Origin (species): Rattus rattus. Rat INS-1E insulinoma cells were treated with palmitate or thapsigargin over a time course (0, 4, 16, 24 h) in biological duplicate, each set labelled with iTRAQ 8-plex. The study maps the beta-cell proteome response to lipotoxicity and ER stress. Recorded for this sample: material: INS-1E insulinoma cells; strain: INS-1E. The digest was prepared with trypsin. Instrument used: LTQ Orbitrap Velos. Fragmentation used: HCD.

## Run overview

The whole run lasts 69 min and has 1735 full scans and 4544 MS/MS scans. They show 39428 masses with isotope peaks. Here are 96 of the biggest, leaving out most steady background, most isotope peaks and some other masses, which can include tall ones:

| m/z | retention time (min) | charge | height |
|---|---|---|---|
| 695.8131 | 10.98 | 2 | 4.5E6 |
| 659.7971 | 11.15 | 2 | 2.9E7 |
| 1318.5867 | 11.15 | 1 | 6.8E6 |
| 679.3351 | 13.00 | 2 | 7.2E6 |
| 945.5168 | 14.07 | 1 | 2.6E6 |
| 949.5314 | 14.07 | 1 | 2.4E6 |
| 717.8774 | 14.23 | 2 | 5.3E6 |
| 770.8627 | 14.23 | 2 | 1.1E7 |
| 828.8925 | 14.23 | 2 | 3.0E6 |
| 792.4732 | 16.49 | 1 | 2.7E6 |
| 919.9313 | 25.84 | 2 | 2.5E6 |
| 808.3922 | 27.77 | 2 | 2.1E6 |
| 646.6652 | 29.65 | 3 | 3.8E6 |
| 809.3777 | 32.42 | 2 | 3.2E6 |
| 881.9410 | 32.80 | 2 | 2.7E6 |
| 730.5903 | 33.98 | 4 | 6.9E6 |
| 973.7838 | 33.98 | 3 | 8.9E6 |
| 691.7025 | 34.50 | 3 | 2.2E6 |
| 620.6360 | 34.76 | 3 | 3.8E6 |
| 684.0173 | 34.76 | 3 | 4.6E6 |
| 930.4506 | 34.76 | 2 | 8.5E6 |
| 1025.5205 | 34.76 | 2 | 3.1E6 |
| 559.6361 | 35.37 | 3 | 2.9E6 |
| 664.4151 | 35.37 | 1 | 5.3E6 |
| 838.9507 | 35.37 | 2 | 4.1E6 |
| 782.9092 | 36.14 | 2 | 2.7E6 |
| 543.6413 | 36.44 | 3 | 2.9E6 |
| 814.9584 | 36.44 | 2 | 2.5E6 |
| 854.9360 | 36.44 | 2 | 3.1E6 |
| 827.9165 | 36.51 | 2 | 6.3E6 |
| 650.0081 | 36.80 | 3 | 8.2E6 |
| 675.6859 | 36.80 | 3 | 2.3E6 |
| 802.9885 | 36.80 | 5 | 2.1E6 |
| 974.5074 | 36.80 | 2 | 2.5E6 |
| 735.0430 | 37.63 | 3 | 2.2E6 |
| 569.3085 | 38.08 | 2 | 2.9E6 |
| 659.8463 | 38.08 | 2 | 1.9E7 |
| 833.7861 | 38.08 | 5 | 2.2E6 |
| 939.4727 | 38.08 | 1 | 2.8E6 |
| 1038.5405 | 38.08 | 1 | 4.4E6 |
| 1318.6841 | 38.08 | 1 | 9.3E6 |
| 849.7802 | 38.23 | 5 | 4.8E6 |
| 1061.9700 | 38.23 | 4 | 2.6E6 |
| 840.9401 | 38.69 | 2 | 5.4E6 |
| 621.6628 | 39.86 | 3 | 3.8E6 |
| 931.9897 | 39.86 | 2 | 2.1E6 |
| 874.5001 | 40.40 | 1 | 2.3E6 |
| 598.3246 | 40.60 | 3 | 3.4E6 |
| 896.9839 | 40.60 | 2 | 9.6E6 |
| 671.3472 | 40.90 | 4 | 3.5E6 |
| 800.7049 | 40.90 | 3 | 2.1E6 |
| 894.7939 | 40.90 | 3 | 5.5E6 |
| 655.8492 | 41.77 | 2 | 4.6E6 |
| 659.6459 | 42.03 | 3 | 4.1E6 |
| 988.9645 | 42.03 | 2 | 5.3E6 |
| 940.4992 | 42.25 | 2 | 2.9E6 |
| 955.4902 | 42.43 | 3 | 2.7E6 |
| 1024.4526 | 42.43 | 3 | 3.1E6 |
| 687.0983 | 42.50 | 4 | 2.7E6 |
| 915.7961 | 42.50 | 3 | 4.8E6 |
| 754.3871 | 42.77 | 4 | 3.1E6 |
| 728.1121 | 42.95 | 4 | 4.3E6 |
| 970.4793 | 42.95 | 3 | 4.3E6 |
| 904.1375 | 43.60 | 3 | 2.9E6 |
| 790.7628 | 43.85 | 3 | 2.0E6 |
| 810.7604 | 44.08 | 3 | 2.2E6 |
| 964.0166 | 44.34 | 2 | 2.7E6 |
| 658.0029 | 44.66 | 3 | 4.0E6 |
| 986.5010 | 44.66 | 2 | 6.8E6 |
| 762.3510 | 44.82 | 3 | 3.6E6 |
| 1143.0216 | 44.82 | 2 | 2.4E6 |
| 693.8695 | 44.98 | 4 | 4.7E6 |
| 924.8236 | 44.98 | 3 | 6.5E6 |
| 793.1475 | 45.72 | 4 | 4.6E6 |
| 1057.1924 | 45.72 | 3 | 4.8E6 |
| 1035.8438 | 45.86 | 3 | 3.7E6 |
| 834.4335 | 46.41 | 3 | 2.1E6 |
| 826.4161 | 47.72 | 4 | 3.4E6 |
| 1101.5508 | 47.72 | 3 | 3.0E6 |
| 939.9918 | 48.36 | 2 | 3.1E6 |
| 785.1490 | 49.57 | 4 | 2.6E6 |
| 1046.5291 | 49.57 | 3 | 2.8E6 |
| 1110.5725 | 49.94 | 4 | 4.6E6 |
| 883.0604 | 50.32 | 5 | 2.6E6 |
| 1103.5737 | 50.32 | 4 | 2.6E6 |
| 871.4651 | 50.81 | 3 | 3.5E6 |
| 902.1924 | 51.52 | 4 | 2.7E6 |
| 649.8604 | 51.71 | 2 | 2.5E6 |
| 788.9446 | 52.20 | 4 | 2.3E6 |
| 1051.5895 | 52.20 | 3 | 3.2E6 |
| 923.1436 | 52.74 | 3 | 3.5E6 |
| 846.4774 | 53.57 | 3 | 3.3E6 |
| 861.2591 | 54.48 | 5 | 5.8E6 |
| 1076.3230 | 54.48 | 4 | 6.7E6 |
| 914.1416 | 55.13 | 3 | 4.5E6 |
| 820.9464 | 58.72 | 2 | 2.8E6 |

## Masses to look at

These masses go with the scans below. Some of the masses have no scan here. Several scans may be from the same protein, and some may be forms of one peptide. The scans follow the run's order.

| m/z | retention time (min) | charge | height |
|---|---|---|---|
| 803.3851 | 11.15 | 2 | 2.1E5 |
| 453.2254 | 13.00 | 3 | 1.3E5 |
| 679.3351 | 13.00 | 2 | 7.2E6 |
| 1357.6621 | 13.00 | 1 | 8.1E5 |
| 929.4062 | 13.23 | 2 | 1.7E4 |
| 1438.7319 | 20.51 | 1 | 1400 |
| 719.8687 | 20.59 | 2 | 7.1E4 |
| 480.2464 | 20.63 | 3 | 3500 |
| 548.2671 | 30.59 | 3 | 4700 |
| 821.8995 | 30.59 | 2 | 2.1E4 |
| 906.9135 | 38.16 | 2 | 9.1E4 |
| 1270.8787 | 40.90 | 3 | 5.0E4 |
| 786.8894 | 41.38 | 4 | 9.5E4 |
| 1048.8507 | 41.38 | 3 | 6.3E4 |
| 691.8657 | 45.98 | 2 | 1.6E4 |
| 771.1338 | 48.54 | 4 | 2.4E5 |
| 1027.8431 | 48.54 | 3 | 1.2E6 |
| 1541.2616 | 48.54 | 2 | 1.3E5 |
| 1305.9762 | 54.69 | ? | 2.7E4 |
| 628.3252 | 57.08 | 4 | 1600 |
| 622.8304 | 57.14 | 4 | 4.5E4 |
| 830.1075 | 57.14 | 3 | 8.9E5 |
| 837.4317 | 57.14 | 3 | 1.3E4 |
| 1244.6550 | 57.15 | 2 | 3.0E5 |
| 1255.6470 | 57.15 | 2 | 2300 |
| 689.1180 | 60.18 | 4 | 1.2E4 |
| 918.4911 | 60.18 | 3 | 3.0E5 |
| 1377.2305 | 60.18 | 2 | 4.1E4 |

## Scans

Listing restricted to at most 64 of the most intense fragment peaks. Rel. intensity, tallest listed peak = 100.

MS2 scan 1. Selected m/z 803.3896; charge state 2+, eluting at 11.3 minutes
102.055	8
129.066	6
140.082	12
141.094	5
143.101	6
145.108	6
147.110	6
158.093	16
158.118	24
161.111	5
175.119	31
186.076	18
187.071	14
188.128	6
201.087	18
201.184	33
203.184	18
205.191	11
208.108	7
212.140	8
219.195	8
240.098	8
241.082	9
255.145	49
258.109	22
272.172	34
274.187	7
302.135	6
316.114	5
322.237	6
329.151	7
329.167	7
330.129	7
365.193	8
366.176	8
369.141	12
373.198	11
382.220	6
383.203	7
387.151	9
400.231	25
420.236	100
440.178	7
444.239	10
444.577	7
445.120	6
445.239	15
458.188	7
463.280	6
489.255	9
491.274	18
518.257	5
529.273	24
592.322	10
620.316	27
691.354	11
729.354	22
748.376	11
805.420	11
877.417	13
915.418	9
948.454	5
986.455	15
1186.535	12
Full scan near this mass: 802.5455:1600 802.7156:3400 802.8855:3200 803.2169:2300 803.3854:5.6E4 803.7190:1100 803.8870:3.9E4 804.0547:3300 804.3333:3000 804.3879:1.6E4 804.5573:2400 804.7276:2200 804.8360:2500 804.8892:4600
Peak annotations:
  175.12 y1 +R
  272.17 y2 +P
  400.23 y3 +Q
  529.27 y4 +E
  729.35 y6 +AE
  915.42 y8 +GE
  986.46 y9 +A
  1186.54 y11 +AE
  420.24 b1 +[+304.2054]-D
  491.27 b2 +A
  620.32 b3 +E
  691.35 b4 +A
  748.38 b5 +G
  877.42 b6 +E
  948.45 b7 +A
  158.09 y1-17
  255.15 y2-17
  382.22 y3-18
  383.20 y3-17
  463.28 a2
  592.32 a3
  129.07 internal-AG
  187.07 internal-GE
  201.09 internal-AE
  240.10 internal-EQ-18
  258.11 internal-EQ
  329.15 internal-AEAG
  330.13 internal-EAE
  369.14 internal-EEQ-18
  387.15 internal-EEQ
  458.19 internal-AEEQ
  102.06 immonium E
Rank 1: [+304.2054]-DAEAGEAEEQPR - very strong

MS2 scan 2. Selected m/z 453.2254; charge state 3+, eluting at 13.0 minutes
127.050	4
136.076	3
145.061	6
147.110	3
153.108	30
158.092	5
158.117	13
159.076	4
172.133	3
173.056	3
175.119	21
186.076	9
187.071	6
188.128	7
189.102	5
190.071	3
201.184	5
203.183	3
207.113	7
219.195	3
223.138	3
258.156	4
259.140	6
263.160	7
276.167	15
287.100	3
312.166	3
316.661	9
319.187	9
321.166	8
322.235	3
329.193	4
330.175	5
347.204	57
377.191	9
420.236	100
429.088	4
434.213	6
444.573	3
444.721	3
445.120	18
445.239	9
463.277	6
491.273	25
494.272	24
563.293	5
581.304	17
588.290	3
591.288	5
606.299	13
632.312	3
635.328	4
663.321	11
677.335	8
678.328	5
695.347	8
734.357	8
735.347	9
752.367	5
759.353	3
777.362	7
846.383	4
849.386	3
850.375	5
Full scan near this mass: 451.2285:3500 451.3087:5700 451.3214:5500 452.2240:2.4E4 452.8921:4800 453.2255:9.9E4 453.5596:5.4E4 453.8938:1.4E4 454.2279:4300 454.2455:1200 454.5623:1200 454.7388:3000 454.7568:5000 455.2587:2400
Peak annotations:
  175.12 y1 +R
  276.17 y2 +T
  347.20 y3 +A
  494.27 y4 +F
  581.30 y5 +S
  695.35 y6 +N
  752.37 y7 +G
  420.24 b1 +[+304.2054]-D
  491.27 b2 +A
  606.30 b3 +N[+0.9840]
  663.32 b4 +G
  777.36 b5 +N
  158.09 y1-17
  258.16 y2-18
  259.14 y2-17
  329.19 y3-18
  330.18 y3-17
  563.29 y5-18
  677.34 y6-18
  734.36 y7-18
  735.35 y7-17
  849.39 y8-18
  850.38 y8-17
  588.29 b3-18
  759.35 b5-18
  846.38 b6-18
  463.28 a2
  635.33 a4
  145.06 internal-N[+0.9840]G-28
  159.08 internal-AN[+0.9840]-28
  173.06 internal-N[+0.9840]G
  187.07 internal-AN[+0.9840]
  287.10 internal-N[+0.9840]GN
  678.33 y6-18 13C
Rank 1: [+304.2054]-DAN[+0.9840]GNSFATR - very strong

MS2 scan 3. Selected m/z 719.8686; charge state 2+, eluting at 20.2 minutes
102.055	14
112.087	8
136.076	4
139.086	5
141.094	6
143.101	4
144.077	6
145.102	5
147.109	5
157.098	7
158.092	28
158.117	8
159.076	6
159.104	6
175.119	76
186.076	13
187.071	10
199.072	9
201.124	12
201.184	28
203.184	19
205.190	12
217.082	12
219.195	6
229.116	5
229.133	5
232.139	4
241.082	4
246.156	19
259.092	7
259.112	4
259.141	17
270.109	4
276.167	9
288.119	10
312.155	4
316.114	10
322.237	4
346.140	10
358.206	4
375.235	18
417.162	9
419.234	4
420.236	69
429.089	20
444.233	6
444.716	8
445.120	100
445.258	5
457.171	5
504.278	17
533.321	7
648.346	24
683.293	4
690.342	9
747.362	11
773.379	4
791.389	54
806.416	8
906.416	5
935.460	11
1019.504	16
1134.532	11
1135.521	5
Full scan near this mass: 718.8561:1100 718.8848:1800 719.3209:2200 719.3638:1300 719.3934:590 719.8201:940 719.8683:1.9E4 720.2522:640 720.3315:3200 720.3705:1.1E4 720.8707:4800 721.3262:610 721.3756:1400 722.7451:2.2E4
Peak annotations:
  175.12 y1 +R
  276.17 y2 +T
  375.24 y3 +V
  504.28 y4 +E
  690.34 y6 +GE
  791.39 y7 +T
  906.42 y8 +D
  1019.50 y9 +L
  420.24 b1 +[+304.2054]-D
  533.32 b2 +L
  648.35 b3 +D
  806.42 b5 +TG
  935.46 b6 +E
  158.09 y1-17
  259.14 y2-17
  358.21 y3-17
  773.38 y7-18
  159.08 internal-TG
  187.07 internal-GE
  199.07 internal-DT-18
  201.12 internal-VT
  217.08 internal-DT
  229.12 internal-LD
  241.08 internal-EE-18
  259.09 internal-EE
  270.11 internal-TGE-18
  288.12 internal-TGE
  316.11 internal-GEE
  417.16 internal-TGEE
  102.06 immonium E
  112.09 immonium R-17
Rank 1: [+304.2054]-DLDTGEEVTR - very strong

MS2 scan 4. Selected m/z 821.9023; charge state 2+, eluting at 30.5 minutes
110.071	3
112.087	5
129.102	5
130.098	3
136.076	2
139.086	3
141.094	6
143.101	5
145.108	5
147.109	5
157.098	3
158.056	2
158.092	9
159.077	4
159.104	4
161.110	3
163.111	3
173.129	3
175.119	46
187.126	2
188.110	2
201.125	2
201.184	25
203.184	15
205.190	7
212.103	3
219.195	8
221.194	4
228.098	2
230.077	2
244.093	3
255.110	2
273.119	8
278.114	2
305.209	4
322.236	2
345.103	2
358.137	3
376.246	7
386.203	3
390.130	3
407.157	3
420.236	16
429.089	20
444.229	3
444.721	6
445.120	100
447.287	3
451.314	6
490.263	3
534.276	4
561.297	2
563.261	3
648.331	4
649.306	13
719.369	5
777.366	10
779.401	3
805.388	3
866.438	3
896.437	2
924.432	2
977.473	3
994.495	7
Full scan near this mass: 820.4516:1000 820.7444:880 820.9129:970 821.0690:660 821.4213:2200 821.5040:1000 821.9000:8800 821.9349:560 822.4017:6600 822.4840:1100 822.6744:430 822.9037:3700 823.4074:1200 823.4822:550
Peak annotations:
  175.12 y1 +R
  490.26 y4 +SLD
  561.30 y5 +A
  648.33 y6 +S
  719.37 y7 +A
  866.44 y8 +F
  994.50 y9 +Q
  420.24 b1 +[+304.2054]-D
  534.28 b2 +N
  649.31 b3 +N[+0.9840]
  777.37 b4 +Q
  924.43 b5 +F
  158.09 y1-17
  273.12 y2-17
  386.20 y3-17
  977.47 b6-18
  896.44 a5
  358.14 internal-NN[+0.9840]Q
  112.09 immonium R-17
  305.21 intact tag
Rank 1: [+304.2054]-DNN[+0.9840]QFASASLDR - strong

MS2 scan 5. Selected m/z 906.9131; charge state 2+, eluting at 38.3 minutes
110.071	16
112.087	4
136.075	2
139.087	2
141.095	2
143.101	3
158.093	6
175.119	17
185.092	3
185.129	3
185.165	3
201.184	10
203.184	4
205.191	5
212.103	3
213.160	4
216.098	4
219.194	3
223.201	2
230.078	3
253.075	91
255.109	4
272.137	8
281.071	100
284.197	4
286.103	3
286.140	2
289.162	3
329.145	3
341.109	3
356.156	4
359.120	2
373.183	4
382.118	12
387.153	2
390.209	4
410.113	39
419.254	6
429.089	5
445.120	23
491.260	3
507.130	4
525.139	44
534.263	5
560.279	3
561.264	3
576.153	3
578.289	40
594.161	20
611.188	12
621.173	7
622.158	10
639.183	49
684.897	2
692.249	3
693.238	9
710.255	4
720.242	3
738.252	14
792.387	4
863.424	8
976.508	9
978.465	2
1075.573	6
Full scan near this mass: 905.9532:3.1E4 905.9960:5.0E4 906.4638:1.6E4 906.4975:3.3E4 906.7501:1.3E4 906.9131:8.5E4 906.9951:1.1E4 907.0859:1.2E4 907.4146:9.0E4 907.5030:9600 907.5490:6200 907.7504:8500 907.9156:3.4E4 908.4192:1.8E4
Peak annotations: nothing assigned
Rank 1: none found

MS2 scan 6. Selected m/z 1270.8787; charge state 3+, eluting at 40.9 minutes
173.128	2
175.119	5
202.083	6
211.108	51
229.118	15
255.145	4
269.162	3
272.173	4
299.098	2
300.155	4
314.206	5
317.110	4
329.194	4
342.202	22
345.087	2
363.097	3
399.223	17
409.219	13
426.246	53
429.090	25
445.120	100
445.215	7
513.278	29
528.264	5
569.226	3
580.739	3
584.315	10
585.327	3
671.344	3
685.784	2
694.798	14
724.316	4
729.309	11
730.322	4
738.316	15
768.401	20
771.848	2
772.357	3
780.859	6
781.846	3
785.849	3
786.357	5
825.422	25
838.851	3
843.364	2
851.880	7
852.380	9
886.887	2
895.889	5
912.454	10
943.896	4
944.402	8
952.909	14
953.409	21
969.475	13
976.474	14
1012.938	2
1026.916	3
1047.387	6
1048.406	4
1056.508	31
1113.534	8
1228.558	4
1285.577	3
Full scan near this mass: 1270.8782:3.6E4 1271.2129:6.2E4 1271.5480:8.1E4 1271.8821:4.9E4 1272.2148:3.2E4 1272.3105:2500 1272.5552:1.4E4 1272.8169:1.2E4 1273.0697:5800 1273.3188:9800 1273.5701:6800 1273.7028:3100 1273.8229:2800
Peak annotations:
  175.12 y1 +R
  272.17 y2 +P
  329.19 y3 +G
  426.25 y4 +P
  513.28 y5 +S
  584.32 y6 +A
  671.34 y7 +S
  768.40 y8 +P
  825.42 y9 +G
  912.45 y10 +S
  969.48 y11 +G
  1056.51 y12 +S
  1228.56 y14 +GD
  1285.58 y15 +G
  229.12 b2 +[+42.0106]-SV
  342.20 b3 +L
  399.22 b4 +G
  528.26 b5 +E
  976.47 b8 +YER
  1113.53 b9 +H
  694.80 b11^2 +C[+57.0215]D
  738.32 b12^2 +S
  851.88 b14^2 +IN
  952.91 b16^2 +SD
  255.15 y2-17
  409.22 y4-17
  211.11 b2-18
  729.31 b12-18^2
  785.85 b13-18^2
  843.36 b14-17^2
  886.89 b15-17^2
  943.90 b16-18^2
  944.40 b16-17^2
  314.21 a3
  202.08 internal-NS
  299.10 internal-NSD-18
  300.16 internal-LGE
  317.11 internal-NSD
  345.09 internal-C[+57.0215]DS-18
  363.10 internal-C[+57.0215]DS
  569.23 internal-RHC[+57.0215]D
  585.33 y6 13C
  786.36 b13-18^2 13C
  852.38 b14^2 13C
  953.41 b16^2 13C
Rank 1: [+42.0106]-SVLGEYERHC[+57.0215]DSINSDFGSESGGGGDSGSGPSASPGPR - very strong

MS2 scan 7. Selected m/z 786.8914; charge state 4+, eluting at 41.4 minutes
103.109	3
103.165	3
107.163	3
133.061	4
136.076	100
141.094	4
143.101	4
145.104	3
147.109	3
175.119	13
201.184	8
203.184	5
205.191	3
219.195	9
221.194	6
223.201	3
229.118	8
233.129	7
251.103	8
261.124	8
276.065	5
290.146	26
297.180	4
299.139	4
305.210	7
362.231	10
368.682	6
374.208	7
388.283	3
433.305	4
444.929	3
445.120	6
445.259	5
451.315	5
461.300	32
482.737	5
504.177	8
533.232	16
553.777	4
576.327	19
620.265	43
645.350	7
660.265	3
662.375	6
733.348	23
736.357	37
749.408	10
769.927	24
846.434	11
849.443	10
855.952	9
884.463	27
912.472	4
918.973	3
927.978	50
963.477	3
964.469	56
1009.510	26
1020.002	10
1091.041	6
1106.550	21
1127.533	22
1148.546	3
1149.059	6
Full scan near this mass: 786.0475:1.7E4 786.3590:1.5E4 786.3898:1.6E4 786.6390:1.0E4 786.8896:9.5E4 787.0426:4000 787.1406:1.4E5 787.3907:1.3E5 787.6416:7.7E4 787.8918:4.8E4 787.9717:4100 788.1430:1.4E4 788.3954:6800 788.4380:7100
Peak annotations:
  175.12 y1 +R
  290.15 y2 +D
  533.23 y5 +GAD
  620.27 y6 +S
  733.35 y7 +I
  846.43 y8 +L
  1106.55 y10 +PY
  553.78 y10^2
  769.93 y11^2 +K[+304.2054]
  855.95 y13^2 +GD
  884.46 y14^2 +G
  927.98 y15^2 +S
  1091.04 y17^2 +YY
  1148.55 y18^2 +D
  362.23 b1 +[+304.2054]-G
  461.30 b2 +V
  576.33 b3 +N[+0.9840]
  736.36 b4 +C[+57.0215]
  849.44 b5 +I
  964.47 b6 +D
  1127.53 b7 +Y
  1020.00 b13^2
  918.97 y15-18^2
  433.31 a2
  229.12 internal-ID
  233.13 internal-PY-28
  251.10 internal-YS
  261.12 internal-PY
  276.07 internal-N[+0.9840]C[+57.0215]
  374.21 internal-PYL
  504.18 internal-N[+0.9840]C[+57.0215]ID
  662.38 internal-GGDK[+304.2054]
  136.08 immonium Y
  305.21 intact tag
  1149.06 y18^2 13C
Rank 1: [+304.2054]-GVN[+0.9840]C[+57.0215]IDYYSGGDK[+304.2054]PYLISGADDR - very strong

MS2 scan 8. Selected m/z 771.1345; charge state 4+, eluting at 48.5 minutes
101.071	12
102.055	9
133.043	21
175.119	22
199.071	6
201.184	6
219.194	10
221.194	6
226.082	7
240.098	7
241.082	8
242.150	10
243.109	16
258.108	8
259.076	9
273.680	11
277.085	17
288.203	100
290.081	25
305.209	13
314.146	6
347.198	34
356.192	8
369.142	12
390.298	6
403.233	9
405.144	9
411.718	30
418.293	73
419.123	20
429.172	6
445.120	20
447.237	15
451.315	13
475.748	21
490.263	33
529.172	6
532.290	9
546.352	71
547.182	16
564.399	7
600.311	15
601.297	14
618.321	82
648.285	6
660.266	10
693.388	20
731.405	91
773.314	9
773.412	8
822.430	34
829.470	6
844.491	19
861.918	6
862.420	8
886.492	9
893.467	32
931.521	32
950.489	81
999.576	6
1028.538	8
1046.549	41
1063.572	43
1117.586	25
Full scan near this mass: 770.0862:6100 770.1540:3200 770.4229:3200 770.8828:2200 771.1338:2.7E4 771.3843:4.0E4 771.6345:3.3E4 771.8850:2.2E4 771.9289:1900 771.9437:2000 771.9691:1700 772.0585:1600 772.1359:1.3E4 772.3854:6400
Peak annotations:
  175.12 y1 +R
  288.20 y2 +I
  403.23 y3 +D
  490.26 y4 +S
  618.32 y5 +Q
  731.41 y6 +L
  844.49 y7 +L
  931.52 y8 +S
  1046.55 y9 +D
  1117.59 y10 +A
  418.29 b1 +[+304.2054]-L
  546.35 b2 +Q
  693.39 b3 +M[+15.9949]
  822.43 b4 +E
  893.47 b5 +A
  950.49 b6 +G
  1063.57 b7 +L
  600.31 y5-18
  601.30 y5-17
  1028.54 y9-18
  829.47 b5-64
  886.49 b6-64
  999.58 b7-64
  390.30 a1
  240.10 internal-EQ-18
  242.15 internal-QL
  243.11 internal-NQ
  258.11 internal-EQ
  259.08 internal-M[+15.9949]E-18
  277.09 internal-M[+15.9949]E
  290.08 internal-C[+57.0215]E
  314.15 internal-NQA
  356.19 internal-QLN
  405.14 internal-QM[+15.9949]E
  419.12 internal-C[+57.0215]EE
  429.17 internal-NQAD
  547.18 internal-C[+57.0215]EEQ
  101.07 immonium Q
  102.06 immonium E
  133.04 immonium C(cam)
  305.21 intact tag
Rank 1: [+304.2054]-LQM[+15.9949]EAGLC[+57.0215]EEQLNQADSLLQSDIR - very strong

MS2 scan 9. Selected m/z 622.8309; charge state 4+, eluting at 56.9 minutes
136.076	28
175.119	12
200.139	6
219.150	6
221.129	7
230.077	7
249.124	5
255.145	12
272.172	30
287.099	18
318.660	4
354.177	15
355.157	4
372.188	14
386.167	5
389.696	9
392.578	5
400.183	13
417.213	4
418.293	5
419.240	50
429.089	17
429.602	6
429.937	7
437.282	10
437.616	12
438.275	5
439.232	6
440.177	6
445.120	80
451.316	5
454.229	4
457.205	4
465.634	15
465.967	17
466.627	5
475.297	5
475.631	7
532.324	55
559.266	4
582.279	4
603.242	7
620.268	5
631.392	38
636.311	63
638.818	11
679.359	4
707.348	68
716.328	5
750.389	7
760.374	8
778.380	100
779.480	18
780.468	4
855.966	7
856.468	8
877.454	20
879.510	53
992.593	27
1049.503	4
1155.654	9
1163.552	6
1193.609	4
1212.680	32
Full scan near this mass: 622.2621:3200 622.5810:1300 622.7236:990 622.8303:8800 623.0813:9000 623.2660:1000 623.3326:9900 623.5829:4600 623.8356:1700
Peak annotations:
  175.12 y1 +R
  272.17 y2 +P
  419.24 y3 +F
  532.32 y4 +L
  631.39 y5 +V
  879.51 y7 +TF
  992.59 y8 +I
  1155.65 y9 +Y
  1212.68 y10 +G
  855.97 y15^2
  636.31 b3 +[+304.2054]-DTD
  707.35 b4 +A
  778.38 b5 +A
  877.45 b6 +V
  1049.50 b8 +GD
  1163.55 b9 +N
  255.15 y2-17
  760.37 b5-18
  679.36 a4
  750.39 a5
  221.13 internal-TF-28
  230.08 internal-DN
  249.12 internal-TF
  287.10 internal-GDN
  386.17 internal-VGDN
  400.18 internal-GDNI
  136.08 immonium Y
  856.47 y15^2 13C
Rank 1: [+304.2054]-DTDAAVGDNIGYITFVLFPR - very strong

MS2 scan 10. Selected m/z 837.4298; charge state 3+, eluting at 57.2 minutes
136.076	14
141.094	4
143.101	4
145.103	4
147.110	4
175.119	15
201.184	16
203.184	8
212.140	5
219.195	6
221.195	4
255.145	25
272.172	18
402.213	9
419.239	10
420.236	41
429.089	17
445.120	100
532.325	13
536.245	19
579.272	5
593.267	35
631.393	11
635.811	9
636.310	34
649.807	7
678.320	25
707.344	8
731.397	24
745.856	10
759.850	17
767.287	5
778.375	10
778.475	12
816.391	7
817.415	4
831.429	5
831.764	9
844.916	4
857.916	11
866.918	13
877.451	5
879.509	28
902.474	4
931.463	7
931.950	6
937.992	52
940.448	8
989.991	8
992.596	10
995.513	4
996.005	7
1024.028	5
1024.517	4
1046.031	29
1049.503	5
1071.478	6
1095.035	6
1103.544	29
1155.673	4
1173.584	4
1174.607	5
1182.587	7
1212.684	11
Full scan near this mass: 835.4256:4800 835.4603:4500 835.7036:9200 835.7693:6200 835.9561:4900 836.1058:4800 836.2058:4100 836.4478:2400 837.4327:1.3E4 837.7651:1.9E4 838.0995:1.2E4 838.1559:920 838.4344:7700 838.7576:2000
Compared with scan 9, this peptide measures about 21.97 Da heavier. Recurring here: scan 9's y2, y3, y4, y5, y7, y8, y9 and y10. Shifted by that mass: scan 9's b8 to 1071.48.
Peak annotations:
  175.12 y1 +R
  272.17 y2 +P
  419.24 y3 +F
  532.33 y4 +L
  631.39 y5 +V
  778.48 y6 +F
  879.51 y7 +T
  992.60 y8 +I
  1155.67 y9 +Y
  1212.68 y10 +G
  817.42 y14^2
  902.47 y16^2 +AV
  937.99 y17^2 +A
  995.51 y18^2 +D
  1046.03 y19^2 +T
  420.24 b1 +[+304.2054]-D
  636.31 b3 +TD
  707.34 b4 +A
  778.38 b5 +A
  877.45 b6 +V
  1071.48 b8 +GD[+21.9819]
  255.15 y2-17
  402.21 y3-17
  831.43 parent-18^3
  831.76 parent-17^3
  136.08 immonium Y
  996.01 y18^2 13C
Rank 1: [+304.2054]-DTDAAVGDNIGYITFVLFPR plus a sodium ion in place of a proton (+21.982 Da), site not determined - strong

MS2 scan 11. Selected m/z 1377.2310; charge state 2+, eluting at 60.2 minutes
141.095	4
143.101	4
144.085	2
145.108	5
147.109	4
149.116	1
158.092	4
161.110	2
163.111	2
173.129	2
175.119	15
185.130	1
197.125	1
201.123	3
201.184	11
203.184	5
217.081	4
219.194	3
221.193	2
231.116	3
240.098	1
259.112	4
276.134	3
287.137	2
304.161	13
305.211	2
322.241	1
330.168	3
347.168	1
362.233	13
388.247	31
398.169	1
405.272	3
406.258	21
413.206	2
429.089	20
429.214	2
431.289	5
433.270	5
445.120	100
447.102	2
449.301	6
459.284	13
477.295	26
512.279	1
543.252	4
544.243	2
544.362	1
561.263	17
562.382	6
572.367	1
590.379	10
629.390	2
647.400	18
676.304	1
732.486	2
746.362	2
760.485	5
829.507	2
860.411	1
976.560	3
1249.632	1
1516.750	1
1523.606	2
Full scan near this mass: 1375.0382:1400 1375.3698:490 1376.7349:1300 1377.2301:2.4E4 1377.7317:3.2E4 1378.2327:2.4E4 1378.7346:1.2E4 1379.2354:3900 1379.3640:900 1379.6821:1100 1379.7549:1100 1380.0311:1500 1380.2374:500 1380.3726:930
Peak annotations:
  175.12 y1 +R
  304.16 y2 +E
  561.26 y4 +QE
  860.41 y7 +AID
  406.26 b1 +[+304.2054]-T
  477.30 b2 +A
  590.38 b3 +L
  647.40 b4 +G
  760.49 b5 +I
  976.56 b7 +SE
  158.09 y1-17
  287.14 y2-17
  543.25 y4-18
  544.24 y4-17
  459.28 b2-18
  572.37 b3-18
  629.39 b4-18
  829.51 b6-18
  449.30 a2
  562.38 a3
  732.49 a5
  330.17 internal-ISE
  347.17 internal-FQA
  305.21 intact tag
Rank 1: [+304.2054]-TALGISELTVTDLFQAIDQEER - very strong

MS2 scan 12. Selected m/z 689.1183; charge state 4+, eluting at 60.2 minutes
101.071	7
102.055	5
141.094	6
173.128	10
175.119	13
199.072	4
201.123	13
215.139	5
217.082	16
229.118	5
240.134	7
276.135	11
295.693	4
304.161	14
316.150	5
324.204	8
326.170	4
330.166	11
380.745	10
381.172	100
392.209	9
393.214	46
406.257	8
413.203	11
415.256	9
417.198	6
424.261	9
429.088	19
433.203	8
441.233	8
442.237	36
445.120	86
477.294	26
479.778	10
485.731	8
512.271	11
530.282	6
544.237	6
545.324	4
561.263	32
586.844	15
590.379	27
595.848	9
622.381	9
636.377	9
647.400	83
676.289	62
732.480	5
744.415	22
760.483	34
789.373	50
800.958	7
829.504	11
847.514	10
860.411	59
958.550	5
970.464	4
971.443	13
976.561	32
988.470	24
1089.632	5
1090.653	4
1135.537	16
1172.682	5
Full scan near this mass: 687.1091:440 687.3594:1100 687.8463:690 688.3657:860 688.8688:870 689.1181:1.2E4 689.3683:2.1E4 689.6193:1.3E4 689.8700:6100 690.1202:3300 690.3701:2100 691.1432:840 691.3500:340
The same neutral mass as scan 11, at another charge and at about the same time. Shared peaks include that scan's b3, b4, b5, b7, y1, y2, y4 and y7.
Peak annotations:
  175.12 y1 +R
  304.16 y2 +E
  433.20 y3 +E
  561.26 y4 +Q
  676.29 y5 +D
  789.37 y6 +I
  860.41 y7 +A
  988.47 y8 +Q
  1135.54 y9 +F
  406.26 b1 +[+304.2054]-T
  477.29 b2 +A
  590.38 b3 +L
  647.40 b4 +G
  760.48 b5 +I
  847.51 b6 +S
  976.56 b7 +E
  1089.63 b8 +L
  544.24 y4-17
  970.46 y8-18
  971.44 y8-17
  485.73 y8-18^2
  829.50 b6-18
  958.55 b7-18
  1172.68 b9-18
  173.13 internal-IS-28
  199.07 internal-SE-18
  201.12 internal-IS
  215.14 internal-LT
  217.08 internal-SE
  229.12 internal-DL
  276.14 internal-FQ
  316.15 internal-VTD
  330.17 internal-ISE
  415.26 internal-LTVT
  417.20 internal-TVTD
  101.07 immonium Q
  102.06 immonium E
  1090.65 b8 13C
Rank 1: [+304.2054]-TALGISELTVTDLFQAIDQEER - very strong

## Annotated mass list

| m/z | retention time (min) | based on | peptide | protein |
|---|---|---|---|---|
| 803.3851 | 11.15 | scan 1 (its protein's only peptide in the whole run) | [+304.2054]-DAEAGEAEEQPR | Nfkb2 (rests on one peptide) |
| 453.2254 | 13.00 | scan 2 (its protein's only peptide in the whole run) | [+304.2054]-DAN[+0.9840]GNSFATR | Rps4x (rests on one peptide) |
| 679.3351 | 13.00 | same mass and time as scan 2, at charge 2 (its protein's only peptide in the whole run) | [+304.2054]-DAN[+0.9840]GNSFATR | Rps4x (rests on one peptide) |
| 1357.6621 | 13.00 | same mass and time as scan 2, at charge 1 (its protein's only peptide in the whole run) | [+304.2054]-DAN[+0.9840]GNSFATR | Rps4x (rests on one peptide) |
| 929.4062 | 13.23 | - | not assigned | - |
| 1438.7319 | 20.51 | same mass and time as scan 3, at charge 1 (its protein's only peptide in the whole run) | [+304.2054]-DLDTGEEVTR | Ttll12 (rests on one peptide) |
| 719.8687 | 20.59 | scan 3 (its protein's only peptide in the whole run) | [+304.2054]-DLDTGEEVTR | Ttll12 (rests on one peptide) |
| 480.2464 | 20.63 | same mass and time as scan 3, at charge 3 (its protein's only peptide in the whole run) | [+304.2054]-DLDTGEEVTR | Ttll12 (rests on one peptide) |
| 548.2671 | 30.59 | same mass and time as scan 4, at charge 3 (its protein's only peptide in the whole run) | [+304.2054]-DNN[+0.9840]QFASASLDR | Copb2 (rests on one peptide) |
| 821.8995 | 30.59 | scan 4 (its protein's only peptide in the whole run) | [+304.2054]-DNN[+0.9840]QFASASLDR | Copb2 (rests on one peptide) |
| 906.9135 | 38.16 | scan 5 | not assigned | - |
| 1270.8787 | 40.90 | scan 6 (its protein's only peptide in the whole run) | [+42.0106]-SVLGEYERHC[+57.0215]DSINSDFGSESGGGGDSGSGPSASPGPR | Nek9 (rests on one peptide) |
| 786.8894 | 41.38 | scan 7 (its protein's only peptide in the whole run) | [+304.2054]-GVN[+0.9840]C[+57.0215]IDYYSGGDK[+304.2054]PYLISGADDR | Copb2 (rests on one peptide) |
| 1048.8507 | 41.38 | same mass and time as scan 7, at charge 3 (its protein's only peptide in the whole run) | [+304.2054]-GVN[+0.9840]C[+57.0215]IDYYSGGDK[+304.2054]PYLISGADDR | Copb2 (rests on one peptide) |
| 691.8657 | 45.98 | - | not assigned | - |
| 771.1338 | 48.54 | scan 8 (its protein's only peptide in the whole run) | [+304.2054]-LQM[+15.9949]EAGLC[+57.0215]EEQLNQADSLLQSDIR | a variant or close relative of Plec (rests on one peptide) |
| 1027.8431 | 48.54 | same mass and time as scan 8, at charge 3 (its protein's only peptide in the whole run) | [+304.2054]-LQM[+15.9949]EAGLC[+57.0215]EEQLNQADSLLQSDIR | a variant or close relative of Plec (rests on one peptide) |
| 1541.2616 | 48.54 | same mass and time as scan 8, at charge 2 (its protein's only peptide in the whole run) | [+304.2054]-LQM[+15.9949]EAGLC[+57.0215]EEQLNQADSLLQSDIR | a variant or close relative of Plec (rests on one peptide) |
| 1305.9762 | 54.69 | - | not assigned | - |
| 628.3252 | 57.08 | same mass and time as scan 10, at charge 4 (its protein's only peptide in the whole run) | [+304.2054]-DTDAAVGDNIGYITFVLFPR with a sodium ion in place of a proton (+21.982 Da) (unlocalised) | Arpc2 (rests on one peptide) |
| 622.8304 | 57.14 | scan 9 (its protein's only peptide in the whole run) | [+304.2054]-DTDAAVGDNIGYITFVLFPR | Arpc2 (rests on one peptide) |
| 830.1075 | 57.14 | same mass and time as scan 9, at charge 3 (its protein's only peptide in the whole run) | [+304.2054]-DTDAAVGDNIGYITFVLFPR | Arpc2 (rests on one peptide) |
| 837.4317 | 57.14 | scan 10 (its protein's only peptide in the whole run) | [+304.2054]-DTDAAVGDNIGYITFVLFPR + a sodium ion in place of a proton (+21.982 Da) (site open) | Arpc2 (rests on one peptide) |
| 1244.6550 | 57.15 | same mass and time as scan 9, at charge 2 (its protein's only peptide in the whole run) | [+304.2054]-DTDAAVGDNIGYITFVLFPR | Arpc2 (rests on one peptide) |
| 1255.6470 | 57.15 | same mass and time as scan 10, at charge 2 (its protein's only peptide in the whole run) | [+304.2054]-DTDAAVGDNIGYITFVLFPR + a sodium ion in place of a proton (+21.982 Da) (site open) | Arpc2 (rests on one peptide) |
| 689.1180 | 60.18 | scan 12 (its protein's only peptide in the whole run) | [+304.2054]-TALGISELTVTDLFQAIDQEER | Lpcat1 (rests on one peptide) |
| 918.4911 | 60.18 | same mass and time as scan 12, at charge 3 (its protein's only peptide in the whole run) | [+304.2054]-TALGISELTVTDLFQAIDQEER | Lpcat1 (rests on one peptide) |
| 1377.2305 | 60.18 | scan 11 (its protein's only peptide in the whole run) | [+304.2054]-TALGISELTVTDLFQAIDQEER | Lpcat1 (rests on one peptide) |

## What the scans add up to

- Scans 4 and 7: 2 peptides of Coatomer subunit beta' (Copb2, O35142, Rattus norvegicus). These scans cover residues 154-165 and 187-209 of its 905 residues.